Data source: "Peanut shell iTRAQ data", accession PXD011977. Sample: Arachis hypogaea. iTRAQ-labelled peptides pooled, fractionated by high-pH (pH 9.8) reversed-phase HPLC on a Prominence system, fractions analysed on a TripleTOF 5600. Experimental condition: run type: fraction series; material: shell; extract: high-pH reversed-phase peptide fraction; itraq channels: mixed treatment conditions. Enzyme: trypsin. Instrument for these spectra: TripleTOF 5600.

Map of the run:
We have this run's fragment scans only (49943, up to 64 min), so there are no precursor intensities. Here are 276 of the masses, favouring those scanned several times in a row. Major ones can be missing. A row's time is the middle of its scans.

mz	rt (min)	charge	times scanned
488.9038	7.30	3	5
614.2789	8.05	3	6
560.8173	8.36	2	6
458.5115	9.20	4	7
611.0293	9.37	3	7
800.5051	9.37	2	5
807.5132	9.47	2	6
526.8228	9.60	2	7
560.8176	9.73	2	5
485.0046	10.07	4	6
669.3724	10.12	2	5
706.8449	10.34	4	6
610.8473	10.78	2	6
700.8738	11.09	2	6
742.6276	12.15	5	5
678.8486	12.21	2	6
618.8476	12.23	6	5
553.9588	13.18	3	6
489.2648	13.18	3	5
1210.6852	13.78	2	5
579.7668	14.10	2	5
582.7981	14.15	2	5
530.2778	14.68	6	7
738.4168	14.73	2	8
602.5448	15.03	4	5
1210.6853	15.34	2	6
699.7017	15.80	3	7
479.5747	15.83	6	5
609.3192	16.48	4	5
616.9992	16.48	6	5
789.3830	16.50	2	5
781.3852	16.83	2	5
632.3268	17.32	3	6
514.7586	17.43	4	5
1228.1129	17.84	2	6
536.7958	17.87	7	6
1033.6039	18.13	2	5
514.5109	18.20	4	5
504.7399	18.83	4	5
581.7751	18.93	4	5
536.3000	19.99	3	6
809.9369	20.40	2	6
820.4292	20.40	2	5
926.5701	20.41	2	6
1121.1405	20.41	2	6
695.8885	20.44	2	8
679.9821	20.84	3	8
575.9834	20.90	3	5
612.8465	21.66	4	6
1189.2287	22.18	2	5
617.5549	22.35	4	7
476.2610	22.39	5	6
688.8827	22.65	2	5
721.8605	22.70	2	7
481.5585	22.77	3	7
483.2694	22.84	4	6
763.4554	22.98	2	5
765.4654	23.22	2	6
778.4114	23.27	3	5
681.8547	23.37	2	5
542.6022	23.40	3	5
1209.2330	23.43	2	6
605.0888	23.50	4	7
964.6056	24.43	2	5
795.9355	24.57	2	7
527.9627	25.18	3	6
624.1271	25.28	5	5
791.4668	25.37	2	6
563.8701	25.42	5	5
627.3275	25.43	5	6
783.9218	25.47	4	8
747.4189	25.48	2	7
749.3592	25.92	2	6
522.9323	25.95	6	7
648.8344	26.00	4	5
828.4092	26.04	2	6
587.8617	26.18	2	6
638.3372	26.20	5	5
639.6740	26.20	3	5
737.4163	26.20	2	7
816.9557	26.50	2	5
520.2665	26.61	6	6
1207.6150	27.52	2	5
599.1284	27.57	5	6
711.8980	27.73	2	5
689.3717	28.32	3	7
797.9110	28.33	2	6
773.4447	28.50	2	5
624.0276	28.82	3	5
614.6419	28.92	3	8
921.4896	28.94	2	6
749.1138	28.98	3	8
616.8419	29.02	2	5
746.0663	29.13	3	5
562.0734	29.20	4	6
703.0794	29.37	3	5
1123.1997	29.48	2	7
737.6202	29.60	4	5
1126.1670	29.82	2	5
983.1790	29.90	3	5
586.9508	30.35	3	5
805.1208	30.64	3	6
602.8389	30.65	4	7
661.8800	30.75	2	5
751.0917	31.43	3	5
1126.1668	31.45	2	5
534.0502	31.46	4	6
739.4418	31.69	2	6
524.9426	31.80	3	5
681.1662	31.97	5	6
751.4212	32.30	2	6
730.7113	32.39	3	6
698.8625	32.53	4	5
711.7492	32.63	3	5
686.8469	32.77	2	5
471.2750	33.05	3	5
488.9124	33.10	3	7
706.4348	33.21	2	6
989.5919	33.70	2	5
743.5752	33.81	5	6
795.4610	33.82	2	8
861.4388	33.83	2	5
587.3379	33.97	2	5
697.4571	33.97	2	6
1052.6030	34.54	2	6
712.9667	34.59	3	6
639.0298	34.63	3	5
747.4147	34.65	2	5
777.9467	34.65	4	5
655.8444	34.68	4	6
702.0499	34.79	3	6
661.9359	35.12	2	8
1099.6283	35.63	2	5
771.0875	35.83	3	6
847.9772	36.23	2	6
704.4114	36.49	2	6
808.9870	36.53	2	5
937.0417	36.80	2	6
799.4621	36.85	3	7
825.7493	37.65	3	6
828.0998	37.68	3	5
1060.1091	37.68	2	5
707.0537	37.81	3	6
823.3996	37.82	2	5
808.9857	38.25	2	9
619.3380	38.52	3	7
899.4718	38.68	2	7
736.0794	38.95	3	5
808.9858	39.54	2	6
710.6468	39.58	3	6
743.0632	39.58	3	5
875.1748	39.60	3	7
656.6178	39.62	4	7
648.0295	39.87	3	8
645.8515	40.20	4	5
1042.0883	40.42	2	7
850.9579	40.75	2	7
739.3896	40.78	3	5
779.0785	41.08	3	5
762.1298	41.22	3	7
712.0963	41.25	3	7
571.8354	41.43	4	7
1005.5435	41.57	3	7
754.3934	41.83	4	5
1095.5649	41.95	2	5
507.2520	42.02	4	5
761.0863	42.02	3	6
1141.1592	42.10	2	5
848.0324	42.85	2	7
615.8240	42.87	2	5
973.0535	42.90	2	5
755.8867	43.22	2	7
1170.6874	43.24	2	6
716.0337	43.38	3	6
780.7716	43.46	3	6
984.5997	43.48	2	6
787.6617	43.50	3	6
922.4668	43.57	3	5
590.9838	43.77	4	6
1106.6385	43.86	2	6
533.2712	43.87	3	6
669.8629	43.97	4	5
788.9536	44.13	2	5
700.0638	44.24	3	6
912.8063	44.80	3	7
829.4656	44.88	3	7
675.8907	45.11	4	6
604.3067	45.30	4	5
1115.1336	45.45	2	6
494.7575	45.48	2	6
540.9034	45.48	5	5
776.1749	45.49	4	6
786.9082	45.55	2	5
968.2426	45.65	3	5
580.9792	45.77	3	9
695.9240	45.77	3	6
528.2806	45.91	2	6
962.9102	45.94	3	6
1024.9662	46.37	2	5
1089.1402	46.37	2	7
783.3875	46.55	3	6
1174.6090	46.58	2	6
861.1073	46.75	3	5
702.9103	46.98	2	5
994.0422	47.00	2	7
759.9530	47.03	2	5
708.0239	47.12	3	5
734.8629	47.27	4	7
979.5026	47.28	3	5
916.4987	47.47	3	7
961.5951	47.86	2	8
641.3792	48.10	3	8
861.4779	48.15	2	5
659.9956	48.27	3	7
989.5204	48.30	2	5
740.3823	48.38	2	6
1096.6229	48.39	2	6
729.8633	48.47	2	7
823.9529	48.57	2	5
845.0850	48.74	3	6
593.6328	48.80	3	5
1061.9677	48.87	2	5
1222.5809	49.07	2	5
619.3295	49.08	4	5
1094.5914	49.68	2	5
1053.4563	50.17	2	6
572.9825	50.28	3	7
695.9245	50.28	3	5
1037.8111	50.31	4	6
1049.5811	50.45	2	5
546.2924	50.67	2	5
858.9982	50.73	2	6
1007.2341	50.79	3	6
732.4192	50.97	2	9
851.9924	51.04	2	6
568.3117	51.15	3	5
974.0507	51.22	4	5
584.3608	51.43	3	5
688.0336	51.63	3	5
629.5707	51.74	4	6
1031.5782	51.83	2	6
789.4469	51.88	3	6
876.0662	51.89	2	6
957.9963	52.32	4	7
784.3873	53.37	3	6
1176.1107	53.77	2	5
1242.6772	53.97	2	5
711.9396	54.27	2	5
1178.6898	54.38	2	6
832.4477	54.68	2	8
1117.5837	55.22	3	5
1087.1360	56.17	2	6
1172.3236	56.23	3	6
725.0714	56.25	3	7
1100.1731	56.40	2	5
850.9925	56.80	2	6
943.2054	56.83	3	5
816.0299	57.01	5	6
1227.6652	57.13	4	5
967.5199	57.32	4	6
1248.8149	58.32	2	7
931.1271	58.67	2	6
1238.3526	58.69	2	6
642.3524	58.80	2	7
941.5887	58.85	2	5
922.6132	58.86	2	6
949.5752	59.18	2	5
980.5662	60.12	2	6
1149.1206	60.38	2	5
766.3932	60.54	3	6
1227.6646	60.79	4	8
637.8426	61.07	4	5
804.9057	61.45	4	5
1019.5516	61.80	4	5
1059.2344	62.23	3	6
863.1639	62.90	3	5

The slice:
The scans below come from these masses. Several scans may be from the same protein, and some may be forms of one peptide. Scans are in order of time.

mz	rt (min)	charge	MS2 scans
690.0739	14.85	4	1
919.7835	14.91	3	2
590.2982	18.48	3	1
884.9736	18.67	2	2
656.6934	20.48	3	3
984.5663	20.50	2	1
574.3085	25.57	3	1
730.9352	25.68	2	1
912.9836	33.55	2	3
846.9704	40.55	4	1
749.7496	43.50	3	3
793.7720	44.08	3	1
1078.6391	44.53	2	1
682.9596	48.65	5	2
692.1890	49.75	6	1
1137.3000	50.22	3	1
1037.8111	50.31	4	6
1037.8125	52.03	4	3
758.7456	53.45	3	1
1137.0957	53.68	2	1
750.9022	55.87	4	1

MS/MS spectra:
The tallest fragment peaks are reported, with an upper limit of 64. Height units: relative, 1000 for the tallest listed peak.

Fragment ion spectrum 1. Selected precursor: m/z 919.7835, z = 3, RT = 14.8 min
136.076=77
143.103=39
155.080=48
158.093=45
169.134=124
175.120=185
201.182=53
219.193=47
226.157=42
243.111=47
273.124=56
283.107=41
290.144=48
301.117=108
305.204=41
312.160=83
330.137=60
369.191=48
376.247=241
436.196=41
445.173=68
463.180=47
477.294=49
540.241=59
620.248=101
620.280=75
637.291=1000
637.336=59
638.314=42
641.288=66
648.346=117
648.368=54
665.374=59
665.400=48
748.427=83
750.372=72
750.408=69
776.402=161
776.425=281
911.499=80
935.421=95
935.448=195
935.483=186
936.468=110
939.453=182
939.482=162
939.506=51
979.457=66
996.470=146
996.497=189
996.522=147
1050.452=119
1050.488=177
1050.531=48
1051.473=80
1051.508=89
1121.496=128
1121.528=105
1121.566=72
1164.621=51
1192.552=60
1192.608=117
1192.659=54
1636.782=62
Annotated peaks: y1 +R 175.12; y2 +D 290.14; y4 +SY 540.24; y5 +P 637.29; y6 +I 750.37; y8 +GQ 935.45; y9 +N[Deamidated] 1050.49; y10 +A 1121.53; y11 +A 1192.55; b1 +[iTRAQ8plex]-A 376.25; b2 +T 477.29; b4 +GN 648.37; b5 +Q 776.43; b6 +Y 939.48; b7 +G 996.50; b9 +PV 1192.61; b14 1636.78; y1-17 158.09; y2-17 273.12; b7-17 979.46; a5 748.43; a9 1164.62; internal GP 155.08; internal SGNA 330.14; internal PSYD 463.18; immonium Y 136.08
Peptide candidates:
1. [iTRAQ8plex]-ATGNQYGPVDSGNAAN[Deamidated]GQIPSYDR [probable, 90%]
Source protein: YTH domain-containing protein (Ahy_A03g011861, A0A445DS24)

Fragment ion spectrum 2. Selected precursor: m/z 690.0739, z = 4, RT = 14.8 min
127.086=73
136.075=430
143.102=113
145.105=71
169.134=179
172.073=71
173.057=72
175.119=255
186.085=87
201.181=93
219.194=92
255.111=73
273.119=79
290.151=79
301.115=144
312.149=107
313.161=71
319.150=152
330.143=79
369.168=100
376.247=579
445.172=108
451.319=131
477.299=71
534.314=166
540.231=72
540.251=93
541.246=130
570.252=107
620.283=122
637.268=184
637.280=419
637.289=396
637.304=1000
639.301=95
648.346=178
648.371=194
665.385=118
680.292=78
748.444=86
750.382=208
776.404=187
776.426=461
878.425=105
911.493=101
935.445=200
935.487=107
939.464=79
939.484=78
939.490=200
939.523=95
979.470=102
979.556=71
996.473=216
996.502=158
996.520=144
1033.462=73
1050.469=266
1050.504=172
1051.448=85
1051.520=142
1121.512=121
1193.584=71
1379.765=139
The same neutral mass as scan 1, in a different charge state and at about the same time. Recurring here: that scan's y1, y2, y4, y5, y6, y8, y9 and y10.
Annotated peaks: y1 +R 175.12; y2 +D 290.15; y4 +SY 540.25; y5 +P 637.29; y5^2 319.15; y6 +I 750.38; y7 +Q 878.43; y8 +G 935.45; y9 +N[Deamidated] 1050.47; y10 +A 1121.51; b1 +[iTRAQ8plex]-A 376.25; b2 +T 477.30; b3 +G 534.31; b4 +N 648.37; b5 +Q 776.43; b6 +Y 939.48; b7 +G 996.50; y2-17 273.12; y9-17 1033.46; b7-17 979.47; internal N[Deamidated]G 173.06; internal NA 186.09; internal N[Deamidated]GQ 301.12; internal PVDSGN 570.25; immonium Y 136.08
Peptide candidates:
1. [iTRAQ8plex]-ATGNQYGPVDSGNAAN[Deamidated]GQIPSYDR [secure, 98%]
Source protein: YTH domain-containing protein (Ahy_A03g011861, A0A445DS24)

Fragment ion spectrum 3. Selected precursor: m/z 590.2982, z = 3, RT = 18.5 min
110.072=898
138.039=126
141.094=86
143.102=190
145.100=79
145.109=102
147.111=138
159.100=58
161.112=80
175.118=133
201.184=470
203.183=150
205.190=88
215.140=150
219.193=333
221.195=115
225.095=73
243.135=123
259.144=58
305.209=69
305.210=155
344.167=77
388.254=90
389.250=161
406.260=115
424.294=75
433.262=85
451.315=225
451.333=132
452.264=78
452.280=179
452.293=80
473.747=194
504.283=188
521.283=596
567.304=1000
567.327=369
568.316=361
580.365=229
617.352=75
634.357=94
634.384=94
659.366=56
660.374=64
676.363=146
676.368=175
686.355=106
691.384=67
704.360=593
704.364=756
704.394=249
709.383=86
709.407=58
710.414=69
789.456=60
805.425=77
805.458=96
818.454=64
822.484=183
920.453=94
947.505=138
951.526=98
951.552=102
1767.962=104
Annotated peaks: y1 +R 175.12; y3 +IT 389.25; y4 +D 504.28; y5 +I 617.35; y6 +S 704.39; y7 +T 805.43; y8 +D 920.45; b1 +[iTRAQ8plex]-T 406.26; b2 +D 521.28; b3 +L 634.36; y2-17 259.14; whole tag 305.21
Peptide candidates:
1. [iTRAQ8plex]-TDLSQDTSIDITR [secure, 99%]
Source protein: Uncharacterized protein (Ahy_A04g018106, A0A445DCW0)

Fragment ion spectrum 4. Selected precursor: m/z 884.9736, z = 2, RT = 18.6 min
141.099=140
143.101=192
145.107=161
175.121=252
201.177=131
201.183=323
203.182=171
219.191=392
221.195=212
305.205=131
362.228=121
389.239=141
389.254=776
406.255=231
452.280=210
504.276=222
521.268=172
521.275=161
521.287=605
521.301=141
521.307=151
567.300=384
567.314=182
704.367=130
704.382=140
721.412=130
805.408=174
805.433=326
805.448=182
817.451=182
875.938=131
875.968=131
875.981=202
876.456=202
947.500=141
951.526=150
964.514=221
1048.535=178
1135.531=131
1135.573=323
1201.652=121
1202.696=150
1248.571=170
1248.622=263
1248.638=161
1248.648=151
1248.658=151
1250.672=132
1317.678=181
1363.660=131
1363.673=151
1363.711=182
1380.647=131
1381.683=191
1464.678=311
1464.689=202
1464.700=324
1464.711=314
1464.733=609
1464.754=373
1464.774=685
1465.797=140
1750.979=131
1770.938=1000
Same neutral mass as scan 3, at another charge and at about the same time. The peaks in common include scan 3's b1, b2, y1, y3, y4 and y6.
Annotated peaks: y1 +R 175.12; y3 +IT 389.25; y4 +D 504.28; y6 +SI 704.38; y7 +T 805.45; y9 +QD 1048.54; y10 +S 1135.57; y11 +L 1248.65; y12 +D 1363.67; b1 +[iTRAQ8plex]-T 406.26; b2 +D 521.29; b4 +LS 721.41; b8-17 1135.53; b9-17 1248.62; b10-17 1363.66; parent-18^2 875.97; parent-17^2 876.46
Peptide candidates:
1. [iTRAQ8plex]-TDLSQDTSIDITR [secure, 99%]
Source protein: Uncharacterized protein (Ahy_A04g018106, A0A445DCW0)

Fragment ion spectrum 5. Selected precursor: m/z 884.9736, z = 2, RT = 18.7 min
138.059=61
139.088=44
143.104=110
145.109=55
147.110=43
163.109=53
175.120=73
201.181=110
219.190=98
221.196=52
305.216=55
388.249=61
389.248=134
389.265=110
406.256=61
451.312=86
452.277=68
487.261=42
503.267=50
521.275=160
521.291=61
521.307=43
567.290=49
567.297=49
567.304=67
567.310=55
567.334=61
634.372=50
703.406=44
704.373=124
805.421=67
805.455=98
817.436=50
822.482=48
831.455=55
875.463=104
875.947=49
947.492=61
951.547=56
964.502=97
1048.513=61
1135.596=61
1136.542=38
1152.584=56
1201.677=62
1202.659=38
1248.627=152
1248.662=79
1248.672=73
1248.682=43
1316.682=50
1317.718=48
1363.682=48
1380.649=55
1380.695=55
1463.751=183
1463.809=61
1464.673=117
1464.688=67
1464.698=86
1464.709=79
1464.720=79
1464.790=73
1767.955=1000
Same precursor as scan 4 and at about the same time. Recurring here: scan 4's b1, b2, y1, y3, y7, y9, y11 and y12.
Annotated peaks: y1 +R 175.12; y3 +IT 389.25; y7 805.46; y9 +QD 1048.51; y11 +LS 1248.63; y12 +D 1363.68; b1 +[iTRAQ8plex]-T 406.26; b2 +D 521.29; b3 +L 634.37; b6 +SQD 964.50; b8 +TS 1152.58; b10 +ID 1380.70; y4-17 487.26; b2-18 503.27; b4-18 703.41; b5-18 831.46; parent-18^2 875.95; whole tag 305.22
Peptide candidates:
1. [iTRAQ8plex]-TDLSQDTSIDITR [secure, 99%]
Source protein: Uncharacterized protein (Ahy_A04g018106, A0A445DCW0)

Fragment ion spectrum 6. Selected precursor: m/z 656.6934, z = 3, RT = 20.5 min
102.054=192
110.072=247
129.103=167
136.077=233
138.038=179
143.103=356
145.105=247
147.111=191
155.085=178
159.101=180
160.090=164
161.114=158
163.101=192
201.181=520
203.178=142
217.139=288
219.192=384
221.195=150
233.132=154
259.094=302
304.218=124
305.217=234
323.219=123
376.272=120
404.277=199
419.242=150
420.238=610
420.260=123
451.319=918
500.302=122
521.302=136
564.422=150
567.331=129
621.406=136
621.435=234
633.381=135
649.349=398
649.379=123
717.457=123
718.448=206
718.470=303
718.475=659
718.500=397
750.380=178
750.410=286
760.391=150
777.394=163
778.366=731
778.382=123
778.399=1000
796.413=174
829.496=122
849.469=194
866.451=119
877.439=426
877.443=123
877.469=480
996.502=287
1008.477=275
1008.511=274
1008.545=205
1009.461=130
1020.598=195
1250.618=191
Annotated peaks: y1 +K[iTRAQ8plex] 451.32; y3 +GL 621.44; y4 +P 718.48; b1 +[iTRAQ8plex]-D 420.24; b3 +TQ 649.35; b4 +E 778.38; b5 +V 877.47; b6 +M 1008.51; b8 +LE 1250.62; y5-18 829.50; b4-18 760.39; a5 849.47; immonium E 102.05
Peptide candidates:
1. [iTRAQ8plex]-DTQEVMLEPGLK[iTRAQ8plex] [secure, 99%]
Source protein: YTH domain-containing protein (Ahy_A03g011861, A0A445DS24)

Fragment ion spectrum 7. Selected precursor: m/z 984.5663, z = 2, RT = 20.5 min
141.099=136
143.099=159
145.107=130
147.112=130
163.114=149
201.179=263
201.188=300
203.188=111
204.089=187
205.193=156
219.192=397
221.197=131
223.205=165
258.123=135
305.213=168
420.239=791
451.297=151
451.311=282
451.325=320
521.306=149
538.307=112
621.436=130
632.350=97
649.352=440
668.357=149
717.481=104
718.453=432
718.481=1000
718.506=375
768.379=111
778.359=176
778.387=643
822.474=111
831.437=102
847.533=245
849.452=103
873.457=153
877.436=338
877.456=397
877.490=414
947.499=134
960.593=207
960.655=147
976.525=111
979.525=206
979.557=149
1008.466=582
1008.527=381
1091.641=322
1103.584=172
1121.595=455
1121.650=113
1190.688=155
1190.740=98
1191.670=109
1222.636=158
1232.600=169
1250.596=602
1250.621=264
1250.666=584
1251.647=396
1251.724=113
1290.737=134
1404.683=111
Same neutral mass as scan 6, in a different charge state and at about the same time. Recurring here: that scan's b1, b3, b4, b5, b8, y1, y3 and y4.
Annotated peaks: y1 +K[iTRAQ8plex] 451.33; y3 +GL 621.44; y4 +P 718.48; y5 +E 847.53; y6 +L 960.59; y7 +M 1091.64; y8 +V 1190.69; b1 +[iTRAQ8plex]-D 420.24; b3 +TQ 649.35; b4 +E 778.39; b5 +V 877.46; b7 +ML 1121.60; b8 +E 1250.62; b10 +PG 1404.68; b7-18 1103.58; b8-18 1232.60; a8 1222.64; whole tag 305.21
Peptide candidates:
1. [iTRAQ8plex]-DTQEVMLEPGLK[iTRAQ8plex] [secure, 99%]
Source protein: YTH domain-containing protein (Ahy_A03g011861, A0A445DS24)

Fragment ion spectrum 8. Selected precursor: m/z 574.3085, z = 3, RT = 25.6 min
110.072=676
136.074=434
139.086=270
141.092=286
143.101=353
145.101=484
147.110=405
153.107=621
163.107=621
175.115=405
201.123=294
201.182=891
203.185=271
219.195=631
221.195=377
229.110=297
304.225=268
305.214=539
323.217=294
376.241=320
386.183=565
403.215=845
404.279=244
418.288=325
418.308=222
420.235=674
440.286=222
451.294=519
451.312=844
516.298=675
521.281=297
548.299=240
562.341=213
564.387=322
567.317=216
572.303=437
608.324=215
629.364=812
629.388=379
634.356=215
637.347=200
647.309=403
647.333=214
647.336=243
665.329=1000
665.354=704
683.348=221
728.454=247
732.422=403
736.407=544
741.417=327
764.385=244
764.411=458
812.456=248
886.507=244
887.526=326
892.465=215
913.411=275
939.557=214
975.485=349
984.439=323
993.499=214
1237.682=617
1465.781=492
Annotated peaks: y3 +PMR 403.22; y4 +I 516.30; y5 +L 629.39; y6 +V 728.45; y8 +GT 886.51; b1 +[iTRAQ8plex]-D 420.24; b2 +T 521.28; b3 +S 608.32; b4 +G 665.33; b5 +V 764.41; b7 +AG 892.47; b8 +T 993.50; y3-17 386.18; y7-17 812.46; y9-18 939.56; b4-18 647.33; b8-18 975.49; a4 637.35; whole tag 305.21
Peptide candidates:
1. [iTRAQ8plex]-DTSGVAGTVLIPMR [secure, 99%]
Source protein: CBS domain-containing protein (Ahy_B01g055714, A0A445AWY5)

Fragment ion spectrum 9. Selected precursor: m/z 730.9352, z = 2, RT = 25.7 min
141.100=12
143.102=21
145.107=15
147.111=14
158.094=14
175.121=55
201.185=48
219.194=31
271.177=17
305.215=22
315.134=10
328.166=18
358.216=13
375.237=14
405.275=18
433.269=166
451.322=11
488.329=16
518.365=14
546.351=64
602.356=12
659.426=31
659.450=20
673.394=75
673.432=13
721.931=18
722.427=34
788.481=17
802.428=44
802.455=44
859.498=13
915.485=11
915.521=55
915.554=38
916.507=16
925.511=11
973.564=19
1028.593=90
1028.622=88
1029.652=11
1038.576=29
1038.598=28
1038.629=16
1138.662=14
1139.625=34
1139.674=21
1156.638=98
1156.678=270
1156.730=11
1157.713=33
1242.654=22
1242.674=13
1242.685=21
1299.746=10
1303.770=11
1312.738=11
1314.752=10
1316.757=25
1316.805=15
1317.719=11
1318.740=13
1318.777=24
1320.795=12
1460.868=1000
Annotated peaks: y1 +R 175.12; y3 +SL 375.24; y5 +NL 602.36; y6 +A 673.39; y7 +E 802.46; y8 +I 915.52; y9 +L 1028.62; b1 +[iTRAQ8plex]-Q 433.27; b2 +L 546.35; b3 +I 659.45; b4 +E 788.48; b6 +AN 973.56; y1-17 158.09; y2-17 271.18; b8-17 1156.64; a1 405.28; a2 518.37; parent-18^2 721.93; parent-17^2 722.43; parent 1460.87; whole tag 305.22
Peptide candidates:
1. [iTRAQ8plex]-QLIEANLSLR [secure, 99%]
Source protein: ATP synthase subunit beta, plastid (Ahy_B02g059665, A0A445AGZ1)

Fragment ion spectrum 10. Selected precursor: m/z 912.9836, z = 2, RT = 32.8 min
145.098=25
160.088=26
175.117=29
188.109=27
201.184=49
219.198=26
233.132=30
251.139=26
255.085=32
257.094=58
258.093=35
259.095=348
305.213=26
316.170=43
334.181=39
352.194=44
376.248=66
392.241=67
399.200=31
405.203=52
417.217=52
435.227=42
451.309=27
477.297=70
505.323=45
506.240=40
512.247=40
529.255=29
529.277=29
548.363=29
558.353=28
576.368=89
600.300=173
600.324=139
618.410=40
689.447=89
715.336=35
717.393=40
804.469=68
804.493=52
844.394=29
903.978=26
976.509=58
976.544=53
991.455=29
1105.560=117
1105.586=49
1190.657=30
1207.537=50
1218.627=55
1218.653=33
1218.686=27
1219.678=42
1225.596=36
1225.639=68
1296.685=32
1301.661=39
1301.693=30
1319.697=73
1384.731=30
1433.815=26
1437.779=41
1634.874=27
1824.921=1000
Annotated peaks: y1 +R 175.12; y4 +PQE 529.28; y5 +A 600.30; y6 +D 715.34; y7 +E 844.39; y8 +F 991.46; y10 +SE 1207.54; b1 +[iTRAQ8plex]-S 392.24; b2 +L 505.32; b3 +L 618.41; b8 1225.64; b9 +A 1296.69; y4-17 512.25; parent-18^2 903.98; parent 1824.92; whole tag 305.21
Peptide candidates:
1. [iTRAQ8plex]-SLLSEFEDAPQER [secure, 99%]
Source protein: Uncharacterized protein (Ahy_A04g018106, A0A445DCW0)

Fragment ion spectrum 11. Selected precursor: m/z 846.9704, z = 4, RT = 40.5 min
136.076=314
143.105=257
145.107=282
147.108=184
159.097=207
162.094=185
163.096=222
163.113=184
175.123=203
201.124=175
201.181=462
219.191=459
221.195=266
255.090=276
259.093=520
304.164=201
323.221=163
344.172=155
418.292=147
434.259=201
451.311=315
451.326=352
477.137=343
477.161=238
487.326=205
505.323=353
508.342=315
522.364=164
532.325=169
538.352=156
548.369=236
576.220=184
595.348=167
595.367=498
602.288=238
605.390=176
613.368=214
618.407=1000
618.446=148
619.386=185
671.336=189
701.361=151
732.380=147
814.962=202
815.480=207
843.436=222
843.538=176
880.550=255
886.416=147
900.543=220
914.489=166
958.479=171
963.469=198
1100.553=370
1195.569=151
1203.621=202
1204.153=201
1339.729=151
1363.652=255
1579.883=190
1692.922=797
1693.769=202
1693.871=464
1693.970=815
Annotated peaks: y1 +K[iTRAQ8plex] 451.31; y2 +G 508.34; y3 +S 595.37; y6 +ATL 880.55; b2 +[iTRAQ8plex]-SL 505.32; b3 +I 618.41; b5 +PQ 843.54; b6 +G 900.54; b21^2 1203.62; b2-18 487.33; b13-18 1579.88; parent^2 1692.92
Peptide candidates:
1. [iTRAQ8plex]-SLIPQGPTIGDVDGDGHTELVVATLSGK[iTRAQ8plex] [probable, 90%]
Source protein: DEX1 C-terminal domain-containing protein (Ahy_B02g061046, A0A445AJY6)

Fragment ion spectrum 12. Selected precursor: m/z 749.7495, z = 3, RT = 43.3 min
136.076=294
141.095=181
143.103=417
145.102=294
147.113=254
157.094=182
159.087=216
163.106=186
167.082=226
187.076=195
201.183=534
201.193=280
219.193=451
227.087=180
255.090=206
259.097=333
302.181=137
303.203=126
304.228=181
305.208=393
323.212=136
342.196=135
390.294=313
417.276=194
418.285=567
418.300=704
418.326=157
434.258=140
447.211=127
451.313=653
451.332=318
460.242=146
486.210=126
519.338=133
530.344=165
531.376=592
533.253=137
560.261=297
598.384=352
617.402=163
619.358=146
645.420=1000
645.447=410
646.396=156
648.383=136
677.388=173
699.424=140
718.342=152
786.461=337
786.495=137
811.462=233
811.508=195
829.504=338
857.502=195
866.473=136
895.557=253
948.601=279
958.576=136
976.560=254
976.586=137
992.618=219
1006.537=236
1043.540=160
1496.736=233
Annotated peaks: y1 +K[iTRAQ8plex] 451.31; y2 +F 598.38; y3 +T 699.42; y4 +S 786.46; y5 +A 857.50; b1 +[iTRAQ8plex]-I 418.30; b2 +L 531.38; b3 +N 645.42; b5 +PS 829.50; b6 +F 976.59; b5-18 811.51; b6-18 958.58; a1 390.29
Peptide candidates:
1. [iTRAQ8plex]-ILNPSFLDGEASTFK[iTRAQ8plex] [secure, 99%]
Source protein: Heparanase-like protein (Ahy_A03g013414, A0A445DVD3)

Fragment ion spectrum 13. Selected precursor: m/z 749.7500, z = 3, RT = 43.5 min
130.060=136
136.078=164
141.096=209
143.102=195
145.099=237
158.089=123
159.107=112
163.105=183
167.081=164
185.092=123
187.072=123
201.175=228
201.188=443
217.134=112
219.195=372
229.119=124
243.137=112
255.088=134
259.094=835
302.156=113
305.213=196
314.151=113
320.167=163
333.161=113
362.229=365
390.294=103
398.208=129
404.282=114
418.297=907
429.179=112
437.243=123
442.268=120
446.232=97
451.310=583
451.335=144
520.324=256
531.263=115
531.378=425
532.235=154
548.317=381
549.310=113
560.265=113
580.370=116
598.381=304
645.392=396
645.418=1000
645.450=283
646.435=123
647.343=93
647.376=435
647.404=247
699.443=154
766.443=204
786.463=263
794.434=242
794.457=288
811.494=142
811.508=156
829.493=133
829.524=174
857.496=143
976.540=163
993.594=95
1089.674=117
Same precursor as scan 12 and at about the same time. The peaks in common include scan 12's b1, b2, b3, b5, y1, y2, y4 and y5.
Annotated peaks: y1 +K[iTRAQ8plex] 451.31; y2 +F 598.38; y3 +T 699.44; y4 +S 786.46; y5 +A 857.50; b1 +[iTRAQ8plex]-I 418.30; b2 +L 531.38; b3 +N 645.42; b5 +PS 829.49; b7 +FL 1089.67; y2-18 580.37; b5-18 811.49; a1 390.29; internal PSFLD 560.27; whole tag 305.21
Peptide candidates:
1. [iTRAQ8plex]-ILNPSFLDGEASTFK[iTRAQ8plex] [secure, 99%]
Source protein: Heparanase-like protein (Ahy_A03g013414, A0A445DVD3)

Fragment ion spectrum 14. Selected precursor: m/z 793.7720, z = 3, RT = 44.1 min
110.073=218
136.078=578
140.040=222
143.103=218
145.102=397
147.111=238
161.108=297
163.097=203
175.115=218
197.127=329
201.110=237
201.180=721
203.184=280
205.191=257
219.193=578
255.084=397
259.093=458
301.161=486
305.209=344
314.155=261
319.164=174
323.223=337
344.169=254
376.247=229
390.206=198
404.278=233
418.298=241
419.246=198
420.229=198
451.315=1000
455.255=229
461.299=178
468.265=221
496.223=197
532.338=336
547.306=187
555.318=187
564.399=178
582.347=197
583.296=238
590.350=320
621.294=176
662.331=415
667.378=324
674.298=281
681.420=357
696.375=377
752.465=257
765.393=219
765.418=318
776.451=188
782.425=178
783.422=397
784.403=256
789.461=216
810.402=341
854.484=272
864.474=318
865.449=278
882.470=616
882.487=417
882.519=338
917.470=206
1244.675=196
Annotated peaks: y1 +K[iTRAQ8plex] 451.32; y2 +M 582.35; y3 +V 681.42; y4 +A 752.47; b1 +[iTRAQ8plex]-D 420.23; b2 +Y 583.30; b3 +L 696.38; b4 +S 783.42; b5 +V 882.49; y5-17 882.52; b4-18 765.42; b5-18 864.47; a2 555.32; a5 854.48; immonium Y 136.08; whole tag 305.21
Peptide candidates:
1. [iTRAQ8plex]-DYLSVPVTTAEFAVMK[iTRAQ8plex] [probable, 90%]
Source protein: Uncharacterized protein (Ahy_B06g081343, A0A444YKS3)

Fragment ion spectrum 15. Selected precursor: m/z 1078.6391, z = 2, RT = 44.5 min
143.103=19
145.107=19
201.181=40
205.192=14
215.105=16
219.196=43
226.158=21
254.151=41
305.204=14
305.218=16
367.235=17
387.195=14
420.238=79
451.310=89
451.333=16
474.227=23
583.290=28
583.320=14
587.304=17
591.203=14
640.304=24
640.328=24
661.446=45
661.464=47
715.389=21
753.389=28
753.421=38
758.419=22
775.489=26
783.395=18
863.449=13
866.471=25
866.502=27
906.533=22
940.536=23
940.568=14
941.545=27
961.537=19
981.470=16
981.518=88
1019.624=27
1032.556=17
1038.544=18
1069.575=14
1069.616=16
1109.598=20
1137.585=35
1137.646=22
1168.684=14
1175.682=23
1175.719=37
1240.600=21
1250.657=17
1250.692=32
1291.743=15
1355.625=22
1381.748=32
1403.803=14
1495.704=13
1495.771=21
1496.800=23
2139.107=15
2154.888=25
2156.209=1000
Annotated peaks: y1 +K[iTRAQ8plex] 451.31; y3 +PL 661.45; y4 +N 775.49; y5 +M 906.53; y6 +I 1019.62; y8 +GV 1175.72; y10 +ID 1403.80; b1 +[iTRAQ8plex]-D 420.24; b3 +YG 640.33; b4 +L 753.42; b5 +I 866.50; b6 +D 981.52; b7 +G 1038.54; b9 +VI 1250.69; b10 +M 1381.75; b11 +N 1495.77; parent-18^2 1069.62; parent 2156.21
Peptide candidates:
1. [iTRAQ8plex]-DYGLIDGVIMNPLK[iTRAQ8plex] [uncertain, 50%]
2. [iTRAQ8plex]-DYGLLDGVIMNPLK[iTRAQ8plex] [uncertain, 50%]
Source protein: ATP-dependent Clp protease proteolytic subunit (DS421_19g648760, A0A6B9V8I4)

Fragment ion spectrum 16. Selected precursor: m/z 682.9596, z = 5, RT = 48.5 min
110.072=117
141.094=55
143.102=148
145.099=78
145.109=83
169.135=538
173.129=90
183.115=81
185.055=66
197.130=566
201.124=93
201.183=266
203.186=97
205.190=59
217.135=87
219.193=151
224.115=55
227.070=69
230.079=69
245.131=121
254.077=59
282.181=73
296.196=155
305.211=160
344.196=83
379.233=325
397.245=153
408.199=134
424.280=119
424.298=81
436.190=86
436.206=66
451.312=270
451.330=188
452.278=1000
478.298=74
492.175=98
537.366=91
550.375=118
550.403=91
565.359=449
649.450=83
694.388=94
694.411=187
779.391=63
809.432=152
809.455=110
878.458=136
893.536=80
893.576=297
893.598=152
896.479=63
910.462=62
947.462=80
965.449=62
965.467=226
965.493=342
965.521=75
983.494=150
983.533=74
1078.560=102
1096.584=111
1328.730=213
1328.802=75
Annotated peaks: y1 +K[iTRAQ8plex] 451.31; y2 +V 550.38; y3 +V 649.45; y5 +PF 893.58; y9 1328.73; y13^2 910.46; b1 +[iTRAQ8plex]-F 452.28; b2 +I 565.36; b3 +E 694.41; b4 +D 809.43; b5 +S 896.48; b6 +S 983.49; b7 +I 1096.58; b5-18 878.46; b6-18 965.49; b7-18 1078.56; a1 424.28; a2 537.37; internal PVV 296.20; internal PFV 344.20; internal SIPV 397.25; internal PSNH 436.19; immonium H 110.07; whole tag 305.21
Peptide candidates:
1. [iTRAQ8plex]-FIEDSSIPVVTVFNN[Deamidated]DPSNHPFVVK[iTRAQ8plex] [outside chance, 30%]
2. [iTRAQ8plex]-FIEDSSIPVVTVFN[Deamidated]NDPSNHPFVVK[iTRAQ8plex] [outside chance, 25%]
3. [iTRAQ8plex]-FIEDSSIPVVTVFNNDPSN[Deamidated]HPFVVK[iTRAQ8plex] [outside chance, 25%]
Source protein: Protein disulfide-isomerase (Ahy_A07g033739, A0A445C9Y8)

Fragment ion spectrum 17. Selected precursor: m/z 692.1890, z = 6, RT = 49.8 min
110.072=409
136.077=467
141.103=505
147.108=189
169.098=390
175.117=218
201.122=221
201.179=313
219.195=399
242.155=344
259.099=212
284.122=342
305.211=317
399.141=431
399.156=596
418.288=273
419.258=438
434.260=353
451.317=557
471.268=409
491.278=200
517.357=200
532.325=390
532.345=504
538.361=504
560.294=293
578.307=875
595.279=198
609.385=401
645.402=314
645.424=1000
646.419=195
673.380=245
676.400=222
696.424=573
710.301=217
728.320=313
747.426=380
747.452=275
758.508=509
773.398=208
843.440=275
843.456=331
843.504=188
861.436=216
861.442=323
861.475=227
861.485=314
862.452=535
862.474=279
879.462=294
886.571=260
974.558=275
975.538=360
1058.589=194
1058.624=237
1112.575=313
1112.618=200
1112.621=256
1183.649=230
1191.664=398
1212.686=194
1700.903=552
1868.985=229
Annotated peaks: y1 +R 175.12; y6 676.40; y7 +A 747.43; y8 +D 862.45; y9 +L 975.54; y10 +H 1112.62; y11 +A 1183.65; y16 1700.90; y18 +PA 1868.99; b1 +[iTRAQ8plex]-E 434.26; b2 +G 491.28; b3 +S 578.31; b6 +ITS 879.46; b9 +IQA 1191.66; b3-18 560.29; b4-18 673.38; b6-18 861.48; b7-18 974.56; internal PAD 284.12; immonium H 110.07; immonium Y 136.08; whole tag 305.21
Peptide candidates:
1. [iTRAQ8plex]-EGSITSIQAVYVPADDLTDPAPATTFAHLDATTVLSR [probable, 90%]
Source protein: ATP synthase subunit beta, plastid (Ahy_B02g059665, A0A445AGZ1)
Probably mixed in: [iTRAQ8plex]-NLILQGDATFSASK[iTRAQ8plex], charge 3, m/z 691.72; its peaks: y1 451.32; y3 609.39; b3 645.42; y4 696.42; b4 758.51; b5 886.57

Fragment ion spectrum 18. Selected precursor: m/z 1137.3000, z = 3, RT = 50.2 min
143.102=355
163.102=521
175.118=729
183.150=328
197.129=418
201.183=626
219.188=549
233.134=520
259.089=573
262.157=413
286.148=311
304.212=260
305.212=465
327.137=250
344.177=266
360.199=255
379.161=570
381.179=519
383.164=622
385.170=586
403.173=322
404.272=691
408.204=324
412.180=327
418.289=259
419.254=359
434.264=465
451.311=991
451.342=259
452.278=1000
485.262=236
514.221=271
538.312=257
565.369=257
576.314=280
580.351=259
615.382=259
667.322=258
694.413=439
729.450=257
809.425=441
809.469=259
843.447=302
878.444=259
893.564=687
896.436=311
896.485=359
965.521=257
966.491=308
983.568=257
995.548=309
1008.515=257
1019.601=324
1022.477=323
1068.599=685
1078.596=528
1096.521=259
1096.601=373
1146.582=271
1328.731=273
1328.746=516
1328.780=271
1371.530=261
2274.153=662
Annotated peaks: y1 +K[iTRAQ8plex] 451.31; y5 893.56; y9 1328.78; b1 +[iTRAQ8plex]-F 452.28; b2 +I 565.37; b3 +E 694.41; b4 +D 809.43; b7 +SSI 1096.60; b5-18 878.44; whole tag 305.21
Peptide candidates:
1. [iTRAQ8plex]-FIEDSSIPVVTVFNNDPSNHPFVVK[iTRAQ8plex] [probable, 90%]
Source protein: Protein disulfide-isomerase (Ahy_A07g033739, A0A445C9Y8)

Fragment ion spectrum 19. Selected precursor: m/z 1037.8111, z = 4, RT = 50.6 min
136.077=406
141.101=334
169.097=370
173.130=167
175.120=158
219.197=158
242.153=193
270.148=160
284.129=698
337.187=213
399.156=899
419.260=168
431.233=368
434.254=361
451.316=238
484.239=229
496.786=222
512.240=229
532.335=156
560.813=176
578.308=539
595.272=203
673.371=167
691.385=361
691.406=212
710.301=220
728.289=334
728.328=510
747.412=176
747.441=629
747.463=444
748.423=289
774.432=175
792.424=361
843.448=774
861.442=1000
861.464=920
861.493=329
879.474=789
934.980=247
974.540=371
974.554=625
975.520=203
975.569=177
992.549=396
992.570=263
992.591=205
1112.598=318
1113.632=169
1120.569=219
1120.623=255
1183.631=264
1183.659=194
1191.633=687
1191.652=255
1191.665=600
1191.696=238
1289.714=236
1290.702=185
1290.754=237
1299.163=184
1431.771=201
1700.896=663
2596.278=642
The same neutral mass as scan 17, in a different charge state. The peaks in common include that scan's b3, b6, b9, y1, y7, y10, y11 and y16.
Annotated peaks: y1 +R 175.12; y7 747.44; y10 +HLD 1112.60; y11 +A 1183.63; y13 +TF 1431.77; y16 +PAT 1700.90; y18^2 +PA 934.98; y25 2596.28; b1 +[iTRAQ8plex]-E 434.25; b3 +GS 578.31; b4 +I 691.39; b6 +TS 879.47; b7 +I 992.55; b8 +Q 1120.62; b9 +A 1191.65; b10 +V 1290.70; b4-18 673.37; b5-18 774.43; b6-18 861.46; b7-18 974.54; internal PAPA 337.19; immonium Y 136.08
Peptide candidates:
1. [iTRAQ8plex]-EGSITSIQAVYVPADDLTDPAPATTFAHLDATTVLSR [probable, 90%]
Source protein: ATP synthase subunit beta, plastid (Ahy_B02g059665, A0A445AGZ1)

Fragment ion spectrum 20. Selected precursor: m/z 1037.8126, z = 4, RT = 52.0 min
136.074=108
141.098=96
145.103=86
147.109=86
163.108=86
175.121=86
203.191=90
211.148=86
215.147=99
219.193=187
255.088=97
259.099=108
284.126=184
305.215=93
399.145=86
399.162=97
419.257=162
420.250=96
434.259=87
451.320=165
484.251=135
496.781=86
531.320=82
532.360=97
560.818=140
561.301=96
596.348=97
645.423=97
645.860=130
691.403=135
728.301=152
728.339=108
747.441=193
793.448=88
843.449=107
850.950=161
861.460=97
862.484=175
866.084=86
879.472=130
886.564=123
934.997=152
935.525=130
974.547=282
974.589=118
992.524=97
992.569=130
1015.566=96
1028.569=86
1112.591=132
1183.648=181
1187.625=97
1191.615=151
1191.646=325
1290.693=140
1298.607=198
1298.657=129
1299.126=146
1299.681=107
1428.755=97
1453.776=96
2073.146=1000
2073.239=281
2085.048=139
Same precursor as scan 19. Recurring here: scan 19's b6, b7, b9, y1, y7, y10, y11 and y18^2.
Annotated peaks: y1 +R 175.12; y7 747.44; y10 +HLD 1112.59; y11 +A 1183.65; y16^2 850.95; y18^2 +PA 935.00; y19^2 +D 992.52; y20 +T 2085.05; y25^2 1298.66; y25^3 866.08; b1 +[iTRAQ8plex]-E 434.26; b4 +GSI 691.40; b6 +TS 879.47; b7 +I 992.57; b9 +QA 1191.65; b11 +VY 1453.78; b6-18 861.46; b7-18 974.55; internal PAD 284.13; immonium Y 136.07; whole tag 305.22
Peptide candidates:
1. [iTRAQ8plex]-EGSITSIQAVYVPADDLTDPAPATTFAHLDATTVLSR [probable, 90%]
Source protein: ATP synthase subunit beta, plastid (Ahy_B02g059665, A0A445AGZ1)

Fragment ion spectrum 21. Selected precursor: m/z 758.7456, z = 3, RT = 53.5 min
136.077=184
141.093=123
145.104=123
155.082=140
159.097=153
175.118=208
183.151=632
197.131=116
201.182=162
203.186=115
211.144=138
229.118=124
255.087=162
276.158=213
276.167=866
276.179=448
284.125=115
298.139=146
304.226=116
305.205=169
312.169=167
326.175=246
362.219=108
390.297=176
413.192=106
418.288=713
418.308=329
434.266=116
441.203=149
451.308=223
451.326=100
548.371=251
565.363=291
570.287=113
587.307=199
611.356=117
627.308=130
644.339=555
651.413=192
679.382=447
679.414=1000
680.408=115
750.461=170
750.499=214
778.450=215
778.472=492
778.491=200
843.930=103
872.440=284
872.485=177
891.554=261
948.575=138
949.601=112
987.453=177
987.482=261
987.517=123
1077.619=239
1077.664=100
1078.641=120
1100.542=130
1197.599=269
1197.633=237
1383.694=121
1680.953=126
Annotated peaks: y1 +R 175.12; y2 +T 276.17; y5 +PVD 587.31; y6 +G 644.34; y8 +N[Deamidated]L 872.44; y9 +D 987.48; y10 +I 1100.54; y11 +P 1197.60; y13 +GE 1383.69; b1 +[iTRAQ8plex]-I 418.29; b2 +F 565.36; b3 +N 679.41; b4 +V 778.47; b5 +L 891.55; b6 +G 948.58; b7 +E 1077.62; y5-17 570.29; y6-17 627.31; a1 390.30; a3 651.41; internal GP 155.08; internal PI 211.14; internal ID 229.12; internal GEP 284.13
Peptide candidates:
1. [iTRAQ8plex]-IFNVLGEPIDN[Deamidated]LGPVDTR [probable, 95%]
Source protein: ATP synthase subunit beta, plastid (Ahy_B02g059665, A0A445AGZ1)

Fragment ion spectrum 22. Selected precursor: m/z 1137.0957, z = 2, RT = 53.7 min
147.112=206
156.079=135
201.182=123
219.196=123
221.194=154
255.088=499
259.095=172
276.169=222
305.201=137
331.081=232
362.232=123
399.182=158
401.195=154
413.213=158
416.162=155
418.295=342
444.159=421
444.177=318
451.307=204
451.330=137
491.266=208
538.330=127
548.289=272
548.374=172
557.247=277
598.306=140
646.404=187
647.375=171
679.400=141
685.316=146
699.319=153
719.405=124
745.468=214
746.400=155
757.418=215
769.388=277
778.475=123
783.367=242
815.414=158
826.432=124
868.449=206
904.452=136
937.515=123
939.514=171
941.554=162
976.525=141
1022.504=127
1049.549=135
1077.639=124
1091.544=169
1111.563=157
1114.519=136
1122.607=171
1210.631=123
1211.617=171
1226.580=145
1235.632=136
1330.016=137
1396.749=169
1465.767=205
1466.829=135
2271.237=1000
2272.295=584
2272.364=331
Against scan 21, the neutral mass is about 1.04 Da lighter. Recurring here: that scan's b1, b3, b4, b7 and y2.
Annotated peaks: y2 +TR 276.17; y7 757.42; b1 +[iTRAQ8plex]-I 418.30; b3 +FN 679.40; b4 +V 778.48; b7 +LGE 1077.64
Peptide candidates:
1. [iTRAQ8plex]-IFNVLGEPIDNLGPVDTR [probable, 90%]
Source protein: ATP synthase subunit beta, plastid (Ahy_B02g059665, A0A445AGZ1)

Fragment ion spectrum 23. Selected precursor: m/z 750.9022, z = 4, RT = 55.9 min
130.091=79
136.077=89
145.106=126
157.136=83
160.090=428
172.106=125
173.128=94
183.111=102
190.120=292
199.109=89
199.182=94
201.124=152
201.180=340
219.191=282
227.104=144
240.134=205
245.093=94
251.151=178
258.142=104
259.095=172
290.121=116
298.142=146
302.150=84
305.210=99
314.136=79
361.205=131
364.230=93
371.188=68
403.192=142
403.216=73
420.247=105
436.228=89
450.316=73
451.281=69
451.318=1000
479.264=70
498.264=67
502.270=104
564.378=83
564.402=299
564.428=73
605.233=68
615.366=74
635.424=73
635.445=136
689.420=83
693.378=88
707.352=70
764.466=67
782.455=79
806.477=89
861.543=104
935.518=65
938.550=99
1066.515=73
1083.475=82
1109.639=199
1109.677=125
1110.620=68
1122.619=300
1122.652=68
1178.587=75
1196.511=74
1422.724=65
Annotated peaks: y1 +K[iTRAQ8plex] 451.32; y2 +L 564.40; y3 +A 635.45; y5 +PE 861.54; b2 +VT 201.12; b3 +G 258.14; b5 +ML 502.27; b2-18 183.11; b3-18 240.13; a2 173.13; internal PEA 298.14; internal ESP 314.14; internal EVLH 479.26
Peptide candidates:
1. VTGMLLEMDQTEVLHLLESPEALK[iTRAQ8plex] [probable, 90%]
Source protein: Polyadenylate-binding protein (Ahy_B10g103251, A0A444X3D0)

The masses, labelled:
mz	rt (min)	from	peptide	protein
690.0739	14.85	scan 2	[iTRAQ8plex]-ATGNQYGPVDSGNAAN[Deamidated]GQIPSYDR	YTH domain-containing protein (A0A445DS24)
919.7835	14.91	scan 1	[iTRAQ8plex]-ATGNQYGPVDSGNAAN[Deamidated]GQIPSYDR	YTH domain-containing protein (A0A445DS24)
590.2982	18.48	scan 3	[iTRAQ8plex]-TDLSQDTSIDITR	Uncharacterized protein (A0A445DCW0)
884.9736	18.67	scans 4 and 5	[iTRAQ8plex]-TDLSQDTSIDITR	Uncharacterized protein (A0A445DCW0)
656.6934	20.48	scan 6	[iTRAQ8plex]-DTQEVMLEPGLK[iTRAQ8plex]	YTH domain-containing protein (A0A445DS24)
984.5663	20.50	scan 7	[iTRAQ8plex]-DTQEVMLEPGLK[iTRAQ8plex]	YTH domain-containing protein (A0A445DS24)
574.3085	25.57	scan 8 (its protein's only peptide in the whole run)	[iTRAQ8plex]-DTSGVAGTVLIPMR	CBS domain-containing protein (A0A445AWY5) (rests on one peptide)
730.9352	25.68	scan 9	[iTRAQ8plex]-QLIEANLSLR	ATP synthase subunit beta, plastid (A0A445AGZ1)
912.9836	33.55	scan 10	[iTRAQ8plex]-SLLSEFEDAPQER	Uncharacterized protein (A0A445DCW0)
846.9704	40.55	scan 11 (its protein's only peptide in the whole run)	[iTRAQ8plex]-SLIPQGPTIGDVDGDGHTELVVATLSGK[iTRAQ8plex]	DEX1 C-terminal domain-containing protein (A0A445AJY6) (rests on one peptide)
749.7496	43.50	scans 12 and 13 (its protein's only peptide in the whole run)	[iTRAQ8plex]-ILNPSFLDGEASTFK[iTRAQ8plex]	Heparanase-like protein (A0A445DVD3) (rests on one peptide)
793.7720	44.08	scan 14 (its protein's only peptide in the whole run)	[iTRAQ8plex]-DYLSVPVTTAEFAVMK[iTRAQ8plex]	Uncharacterized protein (A0A444YKS3) (rests on one peptide)
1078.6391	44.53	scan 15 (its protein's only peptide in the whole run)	[iTRAQ8plex]-DYGLIDGVIMNPLK[iTRAQ8plex] (I or L uncertain)	ATP-dependent Clp protease proteolytic subunit (A0A6B9V8I4) (rests on one peptide)
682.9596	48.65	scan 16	[iTRAQ8plex]-FIEDSSIPVVTVFNN[Deamidated]DPSNHPFVVK[iTRAQ8plex] (site uncertain)	Protein disulfide-isomerase (A0A445C9Y8)
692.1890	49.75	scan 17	[iTRAQ8plex]-EGSITSIQAVYVPADDLTDPAPATTFAHLDATTVLSR	ATP synthase subunit beta, plastid (A0A445AGZ1)
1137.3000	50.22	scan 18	[iTRAQ8plex]-FIEDSSIPVVTVFNNDPSNHPFVVK[iTRAQ8plex]	Protein disulfide-isomerase (A0A445C9Y8)
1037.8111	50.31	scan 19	[iTRAQ8plex]-EGSITSIQAVYVPADDLTDPAPATTFAHLDATTVLSR	ATP synthase subunit beta, plastid (A0A445AGZ1)
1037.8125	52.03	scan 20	[iTRAQ8plex]-EGSITSIQAVYVPADDLTDPAPATTFAHLDATTVLSR	ATP synthase subunit beta, plastid (A0A445AGZ1)
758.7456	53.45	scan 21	[iTRAQ8plex]-IFNVLGEPIDN[Deamidated]LGPVDTR	ATP synthase subunit beta, plastid (A0A445AGZ1)
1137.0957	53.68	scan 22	[iTRAQ8plex]-IFNVLGEPIDNLGPVDTR	ATP synthase subunit beta, plastid (A0A445AGZ1)
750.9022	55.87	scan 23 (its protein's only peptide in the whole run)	VTGMLLEMDQTEVLHLLESPEALK[iTRAQ8plex]	Polyadenylate-binding protein (A0A444X3D0) (rests on one peptide)

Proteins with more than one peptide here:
- Scans 1, 2, 6 and 7: 2 peptides of YTH domain-containing protein (Ahy_A03g011861, A0A445DS24). These scans cover residues 149-172 and 669-680 of its 806 residues.
- Scans 3, 4, 5 and 10: 2 peptides of Uncharacterized protein (Ahy_A04g018106, A0A445DCW0). These scans cover residues 51-63 and 792-804 of its 1033 residues.
- Scans 9, 17, 19, 20, 21 and 22: 3 peptides of ATP synthase subunit beta, plastid (Ahy_B02g059665, A0A445AGZ1). These scans cover residues 104-121, 312-348 and 594-603 of its 617 residues.